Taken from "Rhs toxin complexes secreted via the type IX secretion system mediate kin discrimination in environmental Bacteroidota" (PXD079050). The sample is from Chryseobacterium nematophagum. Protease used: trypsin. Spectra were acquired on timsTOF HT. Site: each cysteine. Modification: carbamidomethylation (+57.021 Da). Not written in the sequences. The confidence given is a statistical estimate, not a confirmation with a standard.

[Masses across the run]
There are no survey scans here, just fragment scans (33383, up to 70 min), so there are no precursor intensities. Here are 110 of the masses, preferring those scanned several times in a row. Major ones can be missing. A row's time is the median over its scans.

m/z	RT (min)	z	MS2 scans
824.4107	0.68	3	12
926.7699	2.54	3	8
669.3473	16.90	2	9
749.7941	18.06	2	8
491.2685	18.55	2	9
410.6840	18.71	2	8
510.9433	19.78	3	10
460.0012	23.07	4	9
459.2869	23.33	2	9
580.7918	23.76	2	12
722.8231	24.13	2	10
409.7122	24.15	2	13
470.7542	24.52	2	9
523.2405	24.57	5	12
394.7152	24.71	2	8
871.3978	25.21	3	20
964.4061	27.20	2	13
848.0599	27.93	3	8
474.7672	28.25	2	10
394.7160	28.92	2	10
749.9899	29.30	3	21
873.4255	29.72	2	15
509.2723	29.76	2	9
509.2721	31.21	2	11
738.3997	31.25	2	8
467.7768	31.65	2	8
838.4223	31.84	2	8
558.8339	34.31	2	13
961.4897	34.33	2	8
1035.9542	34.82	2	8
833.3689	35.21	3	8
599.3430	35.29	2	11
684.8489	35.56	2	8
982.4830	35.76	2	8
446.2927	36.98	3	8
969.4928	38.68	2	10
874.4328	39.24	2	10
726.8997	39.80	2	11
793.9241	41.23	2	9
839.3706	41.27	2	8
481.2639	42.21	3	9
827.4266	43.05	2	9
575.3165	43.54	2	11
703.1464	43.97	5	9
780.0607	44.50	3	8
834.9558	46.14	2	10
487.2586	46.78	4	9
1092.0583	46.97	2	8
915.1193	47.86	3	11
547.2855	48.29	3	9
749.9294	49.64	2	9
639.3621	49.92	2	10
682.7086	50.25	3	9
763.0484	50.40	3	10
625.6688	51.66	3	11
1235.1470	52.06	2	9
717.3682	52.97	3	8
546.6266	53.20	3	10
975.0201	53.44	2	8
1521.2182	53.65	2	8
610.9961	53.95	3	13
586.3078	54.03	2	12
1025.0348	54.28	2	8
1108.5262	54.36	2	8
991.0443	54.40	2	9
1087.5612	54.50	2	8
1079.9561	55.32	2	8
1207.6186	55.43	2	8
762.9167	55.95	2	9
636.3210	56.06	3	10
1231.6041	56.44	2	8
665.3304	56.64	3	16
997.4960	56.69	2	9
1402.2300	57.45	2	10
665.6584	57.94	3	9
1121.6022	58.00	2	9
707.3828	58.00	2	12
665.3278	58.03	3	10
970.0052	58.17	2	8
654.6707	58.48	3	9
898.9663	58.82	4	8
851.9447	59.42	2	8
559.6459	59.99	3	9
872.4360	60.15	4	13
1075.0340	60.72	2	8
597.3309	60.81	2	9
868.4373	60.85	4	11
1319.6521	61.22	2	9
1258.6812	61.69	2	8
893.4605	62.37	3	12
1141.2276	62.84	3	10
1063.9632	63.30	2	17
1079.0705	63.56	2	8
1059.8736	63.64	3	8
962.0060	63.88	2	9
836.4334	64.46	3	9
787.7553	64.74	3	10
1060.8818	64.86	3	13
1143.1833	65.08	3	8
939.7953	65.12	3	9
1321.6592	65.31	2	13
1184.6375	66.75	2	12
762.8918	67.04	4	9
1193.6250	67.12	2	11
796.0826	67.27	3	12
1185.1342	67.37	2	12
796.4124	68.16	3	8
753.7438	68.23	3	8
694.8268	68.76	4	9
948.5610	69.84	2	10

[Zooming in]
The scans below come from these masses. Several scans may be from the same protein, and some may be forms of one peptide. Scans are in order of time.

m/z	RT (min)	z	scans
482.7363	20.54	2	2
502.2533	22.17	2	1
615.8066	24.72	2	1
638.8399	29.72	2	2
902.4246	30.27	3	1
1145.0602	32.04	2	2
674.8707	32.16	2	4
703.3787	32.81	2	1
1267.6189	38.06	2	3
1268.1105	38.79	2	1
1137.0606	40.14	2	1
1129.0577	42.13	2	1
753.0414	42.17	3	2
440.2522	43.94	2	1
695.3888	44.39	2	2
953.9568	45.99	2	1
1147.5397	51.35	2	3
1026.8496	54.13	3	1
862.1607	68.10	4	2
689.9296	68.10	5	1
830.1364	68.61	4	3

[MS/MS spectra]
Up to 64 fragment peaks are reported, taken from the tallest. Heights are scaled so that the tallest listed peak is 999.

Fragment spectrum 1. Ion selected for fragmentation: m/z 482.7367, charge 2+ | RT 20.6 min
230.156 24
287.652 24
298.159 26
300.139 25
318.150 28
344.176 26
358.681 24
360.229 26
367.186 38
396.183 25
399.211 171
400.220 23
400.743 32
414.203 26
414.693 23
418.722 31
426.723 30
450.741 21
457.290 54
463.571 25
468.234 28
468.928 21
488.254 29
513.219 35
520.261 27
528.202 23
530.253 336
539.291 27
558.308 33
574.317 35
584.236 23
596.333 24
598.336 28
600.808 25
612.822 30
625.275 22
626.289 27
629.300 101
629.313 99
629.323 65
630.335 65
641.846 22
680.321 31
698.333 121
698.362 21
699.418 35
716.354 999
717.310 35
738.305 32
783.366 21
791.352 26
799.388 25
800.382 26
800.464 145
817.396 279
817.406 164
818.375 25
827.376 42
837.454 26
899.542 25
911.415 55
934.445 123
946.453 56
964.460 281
Likeliest peptide: FTSVMSHR
How sure: 0.98
Protein: Enolase (eno, A0A3M7TCH9)
Ion assignments: {"716.35": "y6", "530.25": "y4", "817.40": "y7", "399.21": "y3", "629.32": "y5", "318.15": "b3-H2O", "800.38": "y7-NH3", "799.39": "y7-H2O", "358.68": "y6(2+)"}

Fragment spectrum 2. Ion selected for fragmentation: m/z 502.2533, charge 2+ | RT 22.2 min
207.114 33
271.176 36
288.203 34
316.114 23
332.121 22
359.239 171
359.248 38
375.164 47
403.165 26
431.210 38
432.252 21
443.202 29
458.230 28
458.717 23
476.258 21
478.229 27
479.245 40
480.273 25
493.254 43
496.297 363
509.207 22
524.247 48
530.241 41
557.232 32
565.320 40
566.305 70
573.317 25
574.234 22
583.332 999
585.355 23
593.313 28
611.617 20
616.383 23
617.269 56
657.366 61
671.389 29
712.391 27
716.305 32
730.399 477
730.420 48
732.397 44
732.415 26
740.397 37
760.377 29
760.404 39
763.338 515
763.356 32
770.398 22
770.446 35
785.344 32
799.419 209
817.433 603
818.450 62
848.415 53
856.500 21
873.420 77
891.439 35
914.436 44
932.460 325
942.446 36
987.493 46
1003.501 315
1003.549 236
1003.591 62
Likeliest peptide: ADSFSHALR
How sure: 0.99
Protein: Enolase (eno, A0A3M7TCH9)
Ion assignments: {"583.33": "y5", "817.43": "y7", "730.40": "y6", "496.30": "y4", "932.46": "y8", "1003.50": "prec", "799.42": "y7-H2O", "359.24": "y3", "566.31": "y5-NH3", "565.32": "y5-H2O", "271.18": "y2-NH3", "288.20": "y2", "716.31": "b7", "443.20": "int. FSHA", "712.39": "y6-H2O", "403.17": "b4-H2O"}

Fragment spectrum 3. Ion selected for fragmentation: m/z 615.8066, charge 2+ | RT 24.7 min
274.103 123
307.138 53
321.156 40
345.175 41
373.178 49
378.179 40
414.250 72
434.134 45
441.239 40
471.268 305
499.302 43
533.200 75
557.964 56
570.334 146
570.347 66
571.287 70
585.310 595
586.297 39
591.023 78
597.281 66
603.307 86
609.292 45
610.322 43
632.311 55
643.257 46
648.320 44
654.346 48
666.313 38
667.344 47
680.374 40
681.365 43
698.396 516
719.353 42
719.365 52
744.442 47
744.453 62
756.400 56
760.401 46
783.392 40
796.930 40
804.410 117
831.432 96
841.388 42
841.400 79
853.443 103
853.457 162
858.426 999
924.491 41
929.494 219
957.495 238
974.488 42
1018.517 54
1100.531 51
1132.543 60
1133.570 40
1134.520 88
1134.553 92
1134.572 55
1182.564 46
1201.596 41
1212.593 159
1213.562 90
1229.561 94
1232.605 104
Likeliest peptide: SGEVCLNGPAAR
How sure: 0.90
Protein: Aspartate 1-decarboxylase (panD, A0A3M7THE7)
Ion assignments: {"858.43": "y8", "585.31": "y6", "698.40": "y7", "471.27": "y5", "957.50": "y9", "274.10": "b3", "841.40": "y8-NH3", "533.20": "b5", "414.25": "y4", "681.37": "y7-NH3"}

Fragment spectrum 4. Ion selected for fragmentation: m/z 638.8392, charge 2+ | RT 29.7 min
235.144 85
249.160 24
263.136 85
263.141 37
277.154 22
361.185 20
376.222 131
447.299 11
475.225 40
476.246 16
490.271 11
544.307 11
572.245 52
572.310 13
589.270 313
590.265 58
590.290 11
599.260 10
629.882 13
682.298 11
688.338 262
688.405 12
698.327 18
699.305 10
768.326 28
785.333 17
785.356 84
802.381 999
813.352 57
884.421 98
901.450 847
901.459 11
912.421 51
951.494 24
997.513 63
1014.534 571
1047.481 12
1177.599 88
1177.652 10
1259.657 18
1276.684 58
Likeliest peptide: VYIVNVNNGER
How sure: 0.99
Protein: Aspartate 1-decarboxylase (panD, A0A3M7THE7)
Ion assignments: {"802.38": "y7", "901.45": "y8", "1014.53": "y9", "589.27": "y5", "688.34": "y6", "376.22": "b3", "884.42": "y8-NH3", "1177.60": "y10", "235.14": "a2", "785.36": "y7-NH3", "997.51": "y9-NH3", "572.25": "y5-NH3", "475.23": "y4", "263.14": "b2", "249.16": "int. YI-CO", "277.15": "int. YI", "361.19": "y3", "572.31": "b5-NH3", "688.41": "b6", "490.27": "int. YIVN"}

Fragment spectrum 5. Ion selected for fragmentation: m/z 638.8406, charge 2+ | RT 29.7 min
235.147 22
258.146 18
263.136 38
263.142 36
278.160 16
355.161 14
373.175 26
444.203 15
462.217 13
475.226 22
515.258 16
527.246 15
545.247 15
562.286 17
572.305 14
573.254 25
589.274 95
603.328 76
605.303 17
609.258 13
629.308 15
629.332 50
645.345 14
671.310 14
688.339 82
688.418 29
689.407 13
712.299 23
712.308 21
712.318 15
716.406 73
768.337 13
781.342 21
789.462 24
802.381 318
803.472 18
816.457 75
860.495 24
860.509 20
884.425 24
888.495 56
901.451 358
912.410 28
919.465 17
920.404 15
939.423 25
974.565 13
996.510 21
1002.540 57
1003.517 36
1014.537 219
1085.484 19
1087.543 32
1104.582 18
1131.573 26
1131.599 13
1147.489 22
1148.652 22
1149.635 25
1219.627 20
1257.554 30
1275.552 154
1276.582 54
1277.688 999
Same precursor as scan 4 and at about the same time. The peaks in common include that scan's b2, y4, y5, y6, y7, y8 and y9.
Likeliest peptide: VYIVNVNNGER
How sure: 0.99
Protein: Aspartate 1-decarboxylase (panD, A0A3M7THE7)
Ion assignments: {"901.45": "y8", "802.38": "y7", "1014.54": "y9", "589.27": "y5", "688.34": "y6", "263.14": "b2", "884.43": "y8-NH3", "475.23": "y4", "235.15": "a2", "572.31": "b5-NH3", "671.31": "y6-NH3"}
Likely co-fragmented peptide: RVEFAITANEK, charge 2, m/z 639.35; its peaks: y5 562.29, b5 603.33, b6 716.41, b8 888.50, b9 1002.54

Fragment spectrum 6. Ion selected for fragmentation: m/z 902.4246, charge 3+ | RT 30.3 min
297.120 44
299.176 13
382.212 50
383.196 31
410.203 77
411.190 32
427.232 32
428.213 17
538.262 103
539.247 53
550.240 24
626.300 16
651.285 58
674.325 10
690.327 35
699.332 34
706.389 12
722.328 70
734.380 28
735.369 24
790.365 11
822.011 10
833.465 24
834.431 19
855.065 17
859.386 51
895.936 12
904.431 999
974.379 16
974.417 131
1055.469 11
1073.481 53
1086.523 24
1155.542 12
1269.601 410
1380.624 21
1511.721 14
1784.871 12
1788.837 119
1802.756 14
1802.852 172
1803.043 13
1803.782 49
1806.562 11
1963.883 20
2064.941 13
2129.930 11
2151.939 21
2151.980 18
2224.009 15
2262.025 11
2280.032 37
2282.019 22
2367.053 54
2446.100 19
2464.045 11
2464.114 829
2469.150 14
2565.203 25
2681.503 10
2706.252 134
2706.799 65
Likeliest peptide: AAVPSGASTGEHEAVELRDGGSEYMGK
How sure: 0.90
Protein: Enolase (eno, A0A3M7TCH9)
Ion assignments: {"2464.11": "y24", "2367.05": "y23", "2280.03": "y22", "550.24": "y10(2+)", "1963.88": "y18", "2446.10": "y24-H2O", "2151.98": "y20", "855.07": "y25(3+)", "1511.72": "y14", "2064.94": "y19", "2262.03": "y22-H2O"}

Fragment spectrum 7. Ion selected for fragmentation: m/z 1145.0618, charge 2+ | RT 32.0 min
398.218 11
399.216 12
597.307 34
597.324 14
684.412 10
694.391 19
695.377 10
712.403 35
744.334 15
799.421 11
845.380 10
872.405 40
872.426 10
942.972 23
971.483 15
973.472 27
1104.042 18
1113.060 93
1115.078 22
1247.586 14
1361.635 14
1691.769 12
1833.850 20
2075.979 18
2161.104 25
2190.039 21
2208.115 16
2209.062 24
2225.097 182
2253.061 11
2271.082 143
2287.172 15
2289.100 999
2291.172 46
Likeliest peptide: VNQIGSLSETM[Oxidation]AAVQM[Oxidation]AQHNK
How sure: 0.90
Protein: Enolase (eno, A0A3M7TCH9)
Ion assignments: {"2289.10": "prec", "1113.06": "prec-CH4SO(2+)", "872.41": "y7", "712.40": "b7", "597.31": "y5", "2190.04": "y20", "694.39": "b7-H2O", "2075.98": "y19", "971.48": "y8", "744.33": "y6", "1361.64": "y12", "1247.59": "b12", "799.42": "b8", "398.22": "y3", "695.38": "b7-NH3"}

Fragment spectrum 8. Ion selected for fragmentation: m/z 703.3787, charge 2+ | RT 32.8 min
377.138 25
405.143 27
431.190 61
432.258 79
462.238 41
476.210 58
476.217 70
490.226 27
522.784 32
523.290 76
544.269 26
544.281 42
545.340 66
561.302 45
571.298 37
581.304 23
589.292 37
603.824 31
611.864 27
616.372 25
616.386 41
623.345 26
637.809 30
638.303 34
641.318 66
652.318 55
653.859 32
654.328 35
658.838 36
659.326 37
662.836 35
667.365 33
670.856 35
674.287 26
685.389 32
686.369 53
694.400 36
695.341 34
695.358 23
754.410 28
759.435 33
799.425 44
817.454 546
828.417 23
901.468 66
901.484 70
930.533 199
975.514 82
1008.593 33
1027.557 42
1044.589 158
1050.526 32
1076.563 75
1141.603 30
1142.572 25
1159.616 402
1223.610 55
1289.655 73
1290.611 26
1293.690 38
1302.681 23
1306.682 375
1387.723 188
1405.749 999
Likeliest peptide: VFDNINSALKER
How sure: 0.99
Protein: DUF4325 domain-containing protein (D1632_00180, A0A3M7LGL7)
Ion assignments: {"1405.75": "prec", "817.45": "y7", "1159.62": "y10", "1306.68": "y11", "930.53": "y8", "1044.59": "y9", "432.26": "y3", "1289.66": "y11-NH3", "476.22": "b4", "545.34": "y4", "561.30": "a5", "1027.56": "y9-NH3", "571.30": "b5-H2O", "589.29": "b5", "522.78": "y9(2+)", "685.39": "y6-H2O", "1141.60": "y10-H2O", "616.37": "y5", "1142.57": "y10-NH3"}

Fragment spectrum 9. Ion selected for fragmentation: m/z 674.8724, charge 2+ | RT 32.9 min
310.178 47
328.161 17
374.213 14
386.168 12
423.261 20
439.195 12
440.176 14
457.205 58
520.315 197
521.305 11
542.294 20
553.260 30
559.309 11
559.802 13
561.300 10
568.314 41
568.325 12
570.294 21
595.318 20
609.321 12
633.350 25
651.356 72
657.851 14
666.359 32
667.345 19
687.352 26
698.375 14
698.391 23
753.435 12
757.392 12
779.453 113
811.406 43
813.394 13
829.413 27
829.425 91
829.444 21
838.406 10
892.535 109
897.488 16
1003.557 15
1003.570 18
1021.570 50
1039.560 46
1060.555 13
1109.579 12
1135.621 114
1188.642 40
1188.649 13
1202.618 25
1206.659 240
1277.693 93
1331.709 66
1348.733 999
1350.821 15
Likeliest peptide: AAANELKMPLYK
How sure: 0.99
Protein: Enolase (eno, A0A3M7TCH9)
Ion assignments: {"1348.73": "prec", "1206.66": "y10", "520.32": "y4", "1135.62": "y9", "779.45": "y6", "892.54": "y7", "1277.69": "y11", "829.43": "b8", "651.36": "y5", "457.21": "b5", "1021.57": "y8", "310.18": "y2", "1039.56": "b10", "811.41": "b8-H2O", "568.31": "y9(2+)", "1188.64": "y10-H2O", "666.36": "prec-NH3(2+)", "553.26": "b6-NH3", "1202.62": "b11", "698.39": "b7", "570.29": "b6", "542.29": "a6", "595.32": "y10-NH3(2+)", "423.26": "y3", "1003.57": "y8-H2O", "328.16": "b4", "440.18": "b5-NH3", "559.80": "y9-NH3(2+)", "439.20": "b5-H2O", "386.17": "int. AANE", "559.31": "y9-H2O(2+)"}

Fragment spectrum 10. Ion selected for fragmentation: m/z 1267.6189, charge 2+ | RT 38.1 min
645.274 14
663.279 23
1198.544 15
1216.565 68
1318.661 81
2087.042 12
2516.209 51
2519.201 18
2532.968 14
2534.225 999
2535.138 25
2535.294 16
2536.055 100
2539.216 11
Likeliest peptide: TCSVNTPTGNAIPTANAGADYTIPK
How sure: 0.60
Protein: T9SS C-terminal target domain-containing protein (D1632_11050, A0A3M7LD22), if the peptide is right
Ion assignments: {"2534.23": "prec", "1318.66": "y13", "1216.57": "b12", "663.28": "b6", "1198.54": "b12-H2O", "645.27": "b6-H2O", "2087.04": "y21"}

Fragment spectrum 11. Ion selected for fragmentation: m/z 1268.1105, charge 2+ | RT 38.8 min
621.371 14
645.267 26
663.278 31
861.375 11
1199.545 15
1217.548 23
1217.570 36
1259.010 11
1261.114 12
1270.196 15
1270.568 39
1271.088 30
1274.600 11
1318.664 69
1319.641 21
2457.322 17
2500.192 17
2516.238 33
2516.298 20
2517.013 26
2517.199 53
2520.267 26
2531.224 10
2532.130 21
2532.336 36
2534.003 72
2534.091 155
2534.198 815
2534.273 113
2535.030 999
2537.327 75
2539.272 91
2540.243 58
Likeliest peptide: TCSVNTPTGN[Deamidated]AIPTANAGADYTIPK
How sure: 0.55
Protein: T9SS C-terminal target domain-containing protein (D1632_11050, A0A3M7LD22), if the peptide is right
Ion assignments: {"1318.66": "y13", "1217.57": "y24(2+)", "663.28": "b6", "645.27": "b6-H2O", "1217.55": "b12", "1199.55": "b12-H2O", "621.37": "y5", "861.38": "b8"}

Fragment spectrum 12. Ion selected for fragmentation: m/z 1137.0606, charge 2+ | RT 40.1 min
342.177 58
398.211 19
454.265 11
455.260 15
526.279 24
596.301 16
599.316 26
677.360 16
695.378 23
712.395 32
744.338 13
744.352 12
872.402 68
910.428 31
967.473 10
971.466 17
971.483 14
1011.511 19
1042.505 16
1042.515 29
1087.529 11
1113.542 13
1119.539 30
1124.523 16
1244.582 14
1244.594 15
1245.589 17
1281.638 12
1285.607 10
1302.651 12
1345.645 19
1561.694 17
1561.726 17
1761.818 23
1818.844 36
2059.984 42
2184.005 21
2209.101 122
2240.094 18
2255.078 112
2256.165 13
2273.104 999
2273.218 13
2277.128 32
Against scan 7, this peptide measures about 16.00 Da lighter. Shared peaks include scan 7's b7, y3, y6, y7 and y8. Shifted by that mass: scan 7's y12 to 1345.65, y19 to 2059.98.
Likeliest peptide: VNQIGSLSETMAAVQM[Oxidation]AQHNK
How sure: 0.99
Protein: Enolase (eno, A0A3M7TCH9)
Ion assignments: {"2273.10": "prec", "872.40": "y7", "342.18": "b3", "2059.98": "y19", "1818.84": "y17", "712.40": "b7", "599.32": "b6", "526.28": "y4", "1761.82": "y16", "695.38": "b7-NH3", "1345.65": "y12", "398.21": "y3", "1011.51": "b10-H2O", "1561.69": "y14", "1245.59": "y11 M+1", "971.47": "y8", "1042.51": "y9", "455.26": "b4", "1244.58": "y11", "1113.54": "y10", "1281.64": "y12-CH4SO", "744.35": "y6", "1087.53": "y20(2+)", "1285.61": "b13-NH3"}

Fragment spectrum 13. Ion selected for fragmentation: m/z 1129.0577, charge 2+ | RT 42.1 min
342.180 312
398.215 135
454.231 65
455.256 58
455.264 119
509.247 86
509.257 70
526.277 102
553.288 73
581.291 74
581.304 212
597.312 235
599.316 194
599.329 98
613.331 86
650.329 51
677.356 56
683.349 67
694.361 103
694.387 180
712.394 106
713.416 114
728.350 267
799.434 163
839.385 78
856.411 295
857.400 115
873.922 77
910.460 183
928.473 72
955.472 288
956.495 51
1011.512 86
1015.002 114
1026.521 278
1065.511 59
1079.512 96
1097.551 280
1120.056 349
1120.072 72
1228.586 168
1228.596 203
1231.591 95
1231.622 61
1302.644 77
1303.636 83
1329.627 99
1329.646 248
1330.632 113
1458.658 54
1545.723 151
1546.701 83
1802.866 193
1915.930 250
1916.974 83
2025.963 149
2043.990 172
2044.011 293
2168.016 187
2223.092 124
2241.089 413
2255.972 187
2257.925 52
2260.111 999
Relative to scan 12, the neutral mass is about 16.01 Da lighter. Recurring here: that scan's b3, b4, b6, b7, y3 and y4. Shifted by that mass: that scan's y6 to 728.35, y7 to 856.41, y8 to 955.47, y9 to 1026.52, y10 to 1097.55.
Likeliest peptide: VNQIGSLSETMAAVQMAQHNK
How sure: 0.99
Protein: Enolase (eno, A0A3M7TCH9)
Ion assignments: {"1120.06": "prec-H2O(2+)", "342.18": "b3", "856.41": "y7", "955.47": "y8", "1097.55": "y10", "1026.52": "y9", "728.35": "y6", "1915.93": "y18", "1329.65": "y12", "597.31": "y5", "581.30": "b6-H2O", "1228.60": "y11", "599.32": "b6", "1802.87": "y17", "910.46": "b9-H2O", "694.39": "b7-H2O", "2043.99": "y19", "799.43": "b8", "1545.72": "y14", "2025.96": "y19-H2O", "398.22": "y3", "455.26": "b4", "712.39": "b7", "526.28": "y4", "1079.51": "y20(2+)", "1231.59": "b12", "509.25": "y4-NH3", "1011.51": "b10-H2O", "1303.64": "b13 M+1", "839.39": "y7-NH3", "1302.64": "b13", "928.47": "b9", "1458.66": "y13"}

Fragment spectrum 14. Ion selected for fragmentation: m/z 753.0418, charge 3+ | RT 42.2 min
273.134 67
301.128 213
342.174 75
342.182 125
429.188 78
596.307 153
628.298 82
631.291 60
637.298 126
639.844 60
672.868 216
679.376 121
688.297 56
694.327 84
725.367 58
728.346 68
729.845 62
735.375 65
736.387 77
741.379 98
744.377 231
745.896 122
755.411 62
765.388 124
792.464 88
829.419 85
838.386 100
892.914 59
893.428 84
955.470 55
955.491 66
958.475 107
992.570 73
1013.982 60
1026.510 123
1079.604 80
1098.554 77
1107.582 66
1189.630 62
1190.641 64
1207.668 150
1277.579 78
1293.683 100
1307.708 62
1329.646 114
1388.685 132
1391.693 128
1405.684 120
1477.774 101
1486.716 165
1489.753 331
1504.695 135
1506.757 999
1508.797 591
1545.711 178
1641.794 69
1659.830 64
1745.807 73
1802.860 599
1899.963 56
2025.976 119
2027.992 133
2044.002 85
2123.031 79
Same neutral mass as scan 13, in a different charge state and at about the same time. The peaks in common include scan 13's b3, y6, y8, y9, y12, y14, y17 and y19.
Likeliest peptide: VNQIGSLSETMAAVQMAQHNK
How sure: 0.99
Protein: Enolase (eno, A0A3M7TCH9)
Ion assignments: {"1802.86": "y17", "1545.71": "y14", "1026.51": "y9", "2025.98": "y19-H2O", "1329.65": "y12", "958.48": "y18(2+)", "2044.00": "y19", "893.43": "y17-NH3(2+)", "342.17": "b3", "1745.81": "y16", "1641.79": "y15-NH3", "728.35": "y6", "729.85": "y13(2+)", "1013.98": "y19-NH3(2+)", "892.91": "y17-H2O(2+)", "955.47": "y8"}

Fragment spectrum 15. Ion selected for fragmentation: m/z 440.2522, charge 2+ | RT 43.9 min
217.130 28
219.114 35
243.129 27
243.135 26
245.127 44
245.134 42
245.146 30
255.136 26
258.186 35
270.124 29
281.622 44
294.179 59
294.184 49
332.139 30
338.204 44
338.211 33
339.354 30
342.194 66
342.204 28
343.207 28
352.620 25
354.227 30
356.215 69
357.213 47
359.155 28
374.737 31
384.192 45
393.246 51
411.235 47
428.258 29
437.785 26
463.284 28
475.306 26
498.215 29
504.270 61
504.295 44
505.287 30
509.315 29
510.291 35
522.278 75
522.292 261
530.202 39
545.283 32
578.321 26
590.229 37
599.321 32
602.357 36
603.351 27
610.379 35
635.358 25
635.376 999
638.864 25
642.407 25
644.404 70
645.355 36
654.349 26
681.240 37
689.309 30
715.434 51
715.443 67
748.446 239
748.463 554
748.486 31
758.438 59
Likeliest peptide: MLIEVFK
How sure: 0.95
Protein: Aspartate 1-decarboxylase (panD, A0A3M7THE7)
Ion assignments: {"635.38": "y5", "748.46": "y6", "522.29": "y4", "356.22": "int. LIE", "294.18": "y2", "393.25": "y3", "245.13": "b2", "374.74": "y6(2+)", "342.20": "int. IEV", "243.14": "int. IE"}

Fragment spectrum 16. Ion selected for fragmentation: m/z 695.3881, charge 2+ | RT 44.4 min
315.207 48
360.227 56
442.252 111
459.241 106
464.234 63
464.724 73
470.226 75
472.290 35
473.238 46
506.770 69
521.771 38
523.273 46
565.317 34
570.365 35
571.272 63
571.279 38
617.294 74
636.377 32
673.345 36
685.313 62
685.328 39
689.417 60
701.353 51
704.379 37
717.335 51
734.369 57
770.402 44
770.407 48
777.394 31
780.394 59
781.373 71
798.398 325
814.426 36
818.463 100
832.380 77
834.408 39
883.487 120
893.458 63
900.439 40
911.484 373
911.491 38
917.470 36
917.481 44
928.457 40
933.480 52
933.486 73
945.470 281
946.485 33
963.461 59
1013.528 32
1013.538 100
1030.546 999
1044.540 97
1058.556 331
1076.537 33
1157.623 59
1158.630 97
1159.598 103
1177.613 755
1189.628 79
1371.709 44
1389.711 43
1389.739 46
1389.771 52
Likeliest peptide: IVFPDEKTNLLT
How sure: 0.99
Protein: Aspartate 1-decarboxylase (panD, A0A3M7THE7)
Ion assignments: {"1030.55": "y9", "1177.61": "y10", "1159.60": "y10-H2O", "818.46": "y7", "1044.54": "b9", "470.23": "int. PDEK", "933.49": "y8", "506.77": "y9-H2O(2+)", "571.27": "int. PDEKT", "685.31": "int. PDEKTN", "689.42": "y6", "1157.62": "b10", "360.23": "b3", "1389.77": "prec", "701.35": "b6", "473.24": "int. EKTN"}

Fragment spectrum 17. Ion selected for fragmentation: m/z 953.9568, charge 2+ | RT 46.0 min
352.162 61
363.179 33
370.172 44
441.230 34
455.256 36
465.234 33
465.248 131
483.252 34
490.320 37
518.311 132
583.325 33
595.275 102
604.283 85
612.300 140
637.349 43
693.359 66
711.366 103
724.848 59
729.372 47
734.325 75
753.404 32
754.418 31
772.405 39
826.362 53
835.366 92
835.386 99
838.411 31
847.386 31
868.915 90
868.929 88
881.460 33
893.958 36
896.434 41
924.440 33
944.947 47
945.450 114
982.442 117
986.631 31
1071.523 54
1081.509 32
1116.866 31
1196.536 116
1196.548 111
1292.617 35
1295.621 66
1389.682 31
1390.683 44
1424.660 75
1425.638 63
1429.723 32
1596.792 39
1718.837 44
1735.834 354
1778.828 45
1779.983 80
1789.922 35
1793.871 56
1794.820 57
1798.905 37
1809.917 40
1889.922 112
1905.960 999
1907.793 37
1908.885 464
Likeliest peptide: GNPTIEVDVFTENGAMGR
How sure: 0.99
Protein: Enolase (eno, A0A3M7TCH9)
Ion assignments: {"1735.83": "y16", "612.30": "b6", "465.25": "b5-H2O", "982.44": "y9", "1196.54": "y11", "711.37": "b7", "595.28": "b6-NH3", "835.37": "y8", "734.33": "y7", "1424.66": "y13", "693.36": "b7-H2O", "352.16": "b4-H2O", "944.95": "prec-H2O(2+)", "370.17": "b4", "483.25": "b5", "363.18": "y3", "1081.51": "y10"}

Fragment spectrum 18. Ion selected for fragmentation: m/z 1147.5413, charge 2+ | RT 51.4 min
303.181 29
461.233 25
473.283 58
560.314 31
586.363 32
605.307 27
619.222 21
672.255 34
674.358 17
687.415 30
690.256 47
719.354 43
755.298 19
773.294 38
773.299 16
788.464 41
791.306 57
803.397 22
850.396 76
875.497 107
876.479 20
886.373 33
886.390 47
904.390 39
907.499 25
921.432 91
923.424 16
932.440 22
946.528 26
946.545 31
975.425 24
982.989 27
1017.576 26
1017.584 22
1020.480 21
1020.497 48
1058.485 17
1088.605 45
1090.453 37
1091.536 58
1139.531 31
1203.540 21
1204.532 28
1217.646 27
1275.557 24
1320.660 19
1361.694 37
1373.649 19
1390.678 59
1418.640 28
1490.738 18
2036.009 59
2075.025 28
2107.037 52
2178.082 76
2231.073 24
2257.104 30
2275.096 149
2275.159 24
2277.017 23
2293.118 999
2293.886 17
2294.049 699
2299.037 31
Likeliest peptide: SGETEDATIADLAVAMNCGQIK
How sure: 0.99
Protein: Enolase (eno, A0A3M7TCH9)
Ion assignments: {"921.43": "y8", "850.40": "y7", "1390.68": "y13", "1091.54": "y10", "791.31": "b8", "1020.50": "y9", "690.26": "b7", "719.35": "y6", "904.39": "b9", "773.29": "b8-H2O", "1090.45": "b11", "672.26": "b7-H2O", "886.37": "b9-H2O", "605.31": "y5", "975.43": "b10", "1203.54": "b12", "619.22": "b6", "1373.65": "b14"}

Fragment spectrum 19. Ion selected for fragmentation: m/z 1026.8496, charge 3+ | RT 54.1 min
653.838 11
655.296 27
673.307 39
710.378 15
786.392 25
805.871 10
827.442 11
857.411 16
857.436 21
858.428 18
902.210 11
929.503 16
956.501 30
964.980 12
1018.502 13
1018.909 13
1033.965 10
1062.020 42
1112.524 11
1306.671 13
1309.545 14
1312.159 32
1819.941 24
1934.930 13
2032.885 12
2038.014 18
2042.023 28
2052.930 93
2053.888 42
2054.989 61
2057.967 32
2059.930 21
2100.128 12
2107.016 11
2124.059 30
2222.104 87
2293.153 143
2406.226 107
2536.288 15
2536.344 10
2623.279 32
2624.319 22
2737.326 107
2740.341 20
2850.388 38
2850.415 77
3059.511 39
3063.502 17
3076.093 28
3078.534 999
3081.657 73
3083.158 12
Likeliest peptide: DIIDSELAVSTDDGNKVFDNINSALKER
How sure: 0.90
Protein: DUF4325 domain-containing protein (D1632_00180, A0A3M7LGL7)
Ion assignments: {"3078.53": "prec", "2293.15": "y21", "2737.33": "y25", "2406.23": "y22", "2222.10": "y20", "2850.42": "y26", "1062.02": "y19(2+)", "673.31": "b6", "956.50": "b9", "655.30": "b6-H2O", "786.39": "b7", "1819.94": "y16", "857.44": "b8", "1934.93": "y17", "1018.50": "y18(2+)", "1306.67": "y11", "653.84": "y11(2+)"}

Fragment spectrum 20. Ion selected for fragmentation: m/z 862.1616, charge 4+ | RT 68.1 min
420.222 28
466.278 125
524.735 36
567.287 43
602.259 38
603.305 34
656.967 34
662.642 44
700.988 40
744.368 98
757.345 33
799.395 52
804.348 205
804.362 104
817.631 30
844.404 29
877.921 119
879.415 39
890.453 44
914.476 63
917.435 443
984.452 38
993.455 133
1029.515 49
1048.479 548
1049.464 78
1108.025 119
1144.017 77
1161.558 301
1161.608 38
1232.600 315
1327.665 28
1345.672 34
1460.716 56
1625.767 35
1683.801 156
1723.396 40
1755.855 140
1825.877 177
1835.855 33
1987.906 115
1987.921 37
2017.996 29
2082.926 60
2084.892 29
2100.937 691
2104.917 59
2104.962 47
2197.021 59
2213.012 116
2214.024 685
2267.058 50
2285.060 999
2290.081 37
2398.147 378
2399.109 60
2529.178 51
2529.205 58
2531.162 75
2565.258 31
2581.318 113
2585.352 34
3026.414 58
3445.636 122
Likeliest peptide: AGYKPGDDIMIALDCAASEFYKDGIYDYRK
How sure: 0.99
Protein: Enolase (eno, A0A3M7TCH9)
Ion assignments: {"2285.06": "y19", "2100.94": "y17", "2214.02": "y18", "1048.48": "b10", "917.44": "b9", "2398.15": "y20", "1232.60": "b12", "1161.56": "b11", "804.35": "b8", "1825.88": "y15", "1683.80": "y13", "993.46": "y16(2+)", "466.28": "y3", "877.92": "y14(2+)", "744.37": "y5", "914.48": "y7", "2082.93": "y17-H2O", "2399.11": "b22-H2O", "2197.02": "y18-NH3", "3026.41": "y26", "1460.72": "b14", "2529.18": "y21", "2267.06": "y19-H2O", "1029.52": "y8", "662.64": "y16(3+)", "700.99": "y17(3+)", "984.45": "y16-H2O(2+)", "524.74": "b10(2+)", "1345.67": "b13", "844.40": "y29(4+)", "420.22": "b4", "1327.67": "b13-H2O"}

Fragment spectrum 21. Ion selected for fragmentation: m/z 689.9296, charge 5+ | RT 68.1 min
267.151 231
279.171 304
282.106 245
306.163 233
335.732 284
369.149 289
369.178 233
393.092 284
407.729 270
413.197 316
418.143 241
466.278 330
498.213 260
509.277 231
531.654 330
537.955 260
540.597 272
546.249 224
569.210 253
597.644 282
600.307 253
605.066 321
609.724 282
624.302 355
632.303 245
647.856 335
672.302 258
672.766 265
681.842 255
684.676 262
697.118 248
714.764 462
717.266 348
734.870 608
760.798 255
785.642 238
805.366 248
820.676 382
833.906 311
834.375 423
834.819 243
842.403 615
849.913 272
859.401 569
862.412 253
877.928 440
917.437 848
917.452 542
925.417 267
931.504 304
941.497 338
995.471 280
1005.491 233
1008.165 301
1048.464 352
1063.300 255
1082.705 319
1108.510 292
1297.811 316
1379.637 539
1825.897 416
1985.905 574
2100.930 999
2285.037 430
The same neutral mass as scan 20, in a different charge state and at about the same time. The peaks in common include scan 20's b9, b10, y3, y14(2+), y15, y17 and y19.
Likeliest peptide: AGYKPGDDIMIALDCAASEFYKDGIYDYRK
How sure: 0.90
Protein: Enolase (eno, A0A3M7TCH9)
Ion assignments: {"2100.93": "y17", "917.44": "b9", "842.40": "y13(2+)", "1985.91": "y16", "877.93": "y14(2+)", "2285.04": "y19", "1825.90": "y15", "1048.46": "b10", "466.28": "y3", "833.91": "y13-NH3(2+)", "925.42": "b18(2+)", "672.30": "b7-NH3"}

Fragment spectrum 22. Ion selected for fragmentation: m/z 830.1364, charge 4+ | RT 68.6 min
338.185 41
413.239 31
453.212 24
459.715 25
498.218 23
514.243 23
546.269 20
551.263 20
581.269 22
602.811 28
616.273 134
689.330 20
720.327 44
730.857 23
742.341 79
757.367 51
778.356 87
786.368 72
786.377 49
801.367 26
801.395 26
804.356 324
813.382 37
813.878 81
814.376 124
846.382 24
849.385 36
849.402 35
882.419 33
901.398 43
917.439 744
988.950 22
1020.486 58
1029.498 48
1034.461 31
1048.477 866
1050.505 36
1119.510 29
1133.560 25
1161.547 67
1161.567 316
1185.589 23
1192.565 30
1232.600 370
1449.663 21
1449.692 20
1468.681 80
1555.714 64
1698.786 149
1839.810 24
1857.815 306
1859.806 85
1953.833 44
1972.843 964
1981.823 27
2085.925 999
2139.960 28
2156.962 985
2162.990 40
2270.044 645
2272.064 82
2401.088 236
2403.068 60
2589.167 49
Against scan 21, this peptide measures about 128.10 Da lighter. The peaks in common include that scan's b9 and b10. Moved by the same mass, divided by the ion's charge: scan 21's y3 to 338.19 (y2 here), y13(2+) to 778.36 (y12(2+) here), y14(2+) to 813.88 (y13(2+) here), y16 to 1857.82 (y15 here), y17 to 1972.84 (y16 here).
Likeliest peptide: AGYKPGDDIMIALDCAASEFYKDGIYDYR
How sure: 0.99
Protein: Enolase (eno, A0A3M7TCH9)
Ion assignments: {"2085.93": "y17", "2156.96": "y18", "1972.84": "y16", "1048.48": "b10", "917.44": "b9", "2270.04": "y19", "1232.60": "b12", "804.36": "b8", "1161.57": "b11", "1857.82": "y15", "2401.09": "y20", "616.27": "y4", "814.38": "y13(2+) M+1", "778.36": "y12(2+)", "813.88": "y13(2+)", "1468.68": "y11", "1555.71": "y12", "1020.49": "a10", "757.37": "y19(3+)", "786.38": "y6", "2589.17": "b24", "1029.50": "y8", "901.40": "y7", "338.19": "y2", "849.40": "y14(2+)", "1034.46": "y17-H2O(2+)", "413.24": "int. IALD", "1192.57": "y9", "2139.96": "y18-NH3", "1133.56": "a11", "1839.81": "y15-H2O", "846.38": "b16(2+)", "453.21": "y3", "730.86": "b14(2+)", "498.22": "int. PGDDI", "1449.66": "y25(2+)", "689.33": "b7"}

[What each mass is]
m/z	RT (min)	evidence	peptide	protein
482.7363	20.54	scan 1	FTSVMSHR	eno
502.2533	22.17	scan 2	ADSFSHALR	eno
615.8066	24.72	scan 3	SGEVCLNGPAAR	panD
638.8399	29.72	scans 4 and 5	VYIVNVNNGER	panD
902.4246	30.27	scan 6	AAVPSGASTGEHEAVELRDGGSEYMGK	eno
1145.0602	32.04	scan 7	VNQIGSLSETM[Oxidation]AAVQM[Oxidation]AQHNK	eno
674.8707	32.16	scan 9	AAANELKMPLYK	eno
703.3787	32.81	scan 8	VFDNINSALKER	DUF4325 domain-containing protein (A0A3M7LGL7)
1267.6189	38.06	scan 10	TCSVNTPTGNAIPTANAGADYTIPK (uncertain)	T9SS C-terminal target domain-containing protein (A0A3M7LD22), if the peptide is right
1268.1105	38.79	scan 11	TCSVNTPTGN[Deamidated]AIPTANAGADYTIPK (uncertain)	T9SS C-terminal target domain-containing protein (A0A3M7LD22), if the peptide is right
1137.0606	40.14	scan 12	VNQIGSLSETMAAVQM[Oxidation]AQHNK	eno
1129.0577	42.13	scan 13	VNQIGSLSETMAAVQMAQHNK	eno
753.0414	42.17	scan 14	VNQIGSLSETMAAVQMAQHNK	eno
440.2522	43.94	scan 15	MLIEVFK	panD
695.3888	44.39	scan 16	IVFPDEKTNLLT	panD
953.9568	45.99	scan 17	GNPTIEVDVFTENGAMGR	eno
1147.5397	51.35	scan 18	SGETEDATIADLAVAMNCGQIK	eno
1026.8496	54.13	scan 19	DIIDSELAVSTDDGNKVFDNINSALKER	DUF4325 domain-containing protein (A0A3M7LGL7)
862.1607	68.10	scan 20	AGYKPGDDIMIALDCAASEFYKDGIYDYRK	eno
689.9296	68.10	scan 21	AGYKPGDDIMIALDCAASEFYKDGIYDYRK	eno
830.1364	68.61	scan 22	AGYKPGDDIMIALDCAASEFYKDGIYDYR	eno

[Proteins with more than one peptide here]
- Scans 1, 2, 6, 7, 9, 12, 13, 14, 17, 18, 20, 21 and 22: 9 peptides of Enolase (eno, A0A3M7TCH9). These scans cover residues 17-61, 120-131, 171-179, 228-257 and 341-391 of its 430 residues.
- Scans 3, 4, 5, 15 and 16: 4 peptides of Aspartate 1-decarboxylase (panD, A0A3M7THE7). These scans cover residues 1-7, 44-54, 66-77 and 105-116 of its 116 residues.
- Scans 8 and 19: 2 peptides of DUF4325 domain-containing protein (D1632_00180, A0A3M7LGL7). These scans cover residues 14-41 of its 117 residues.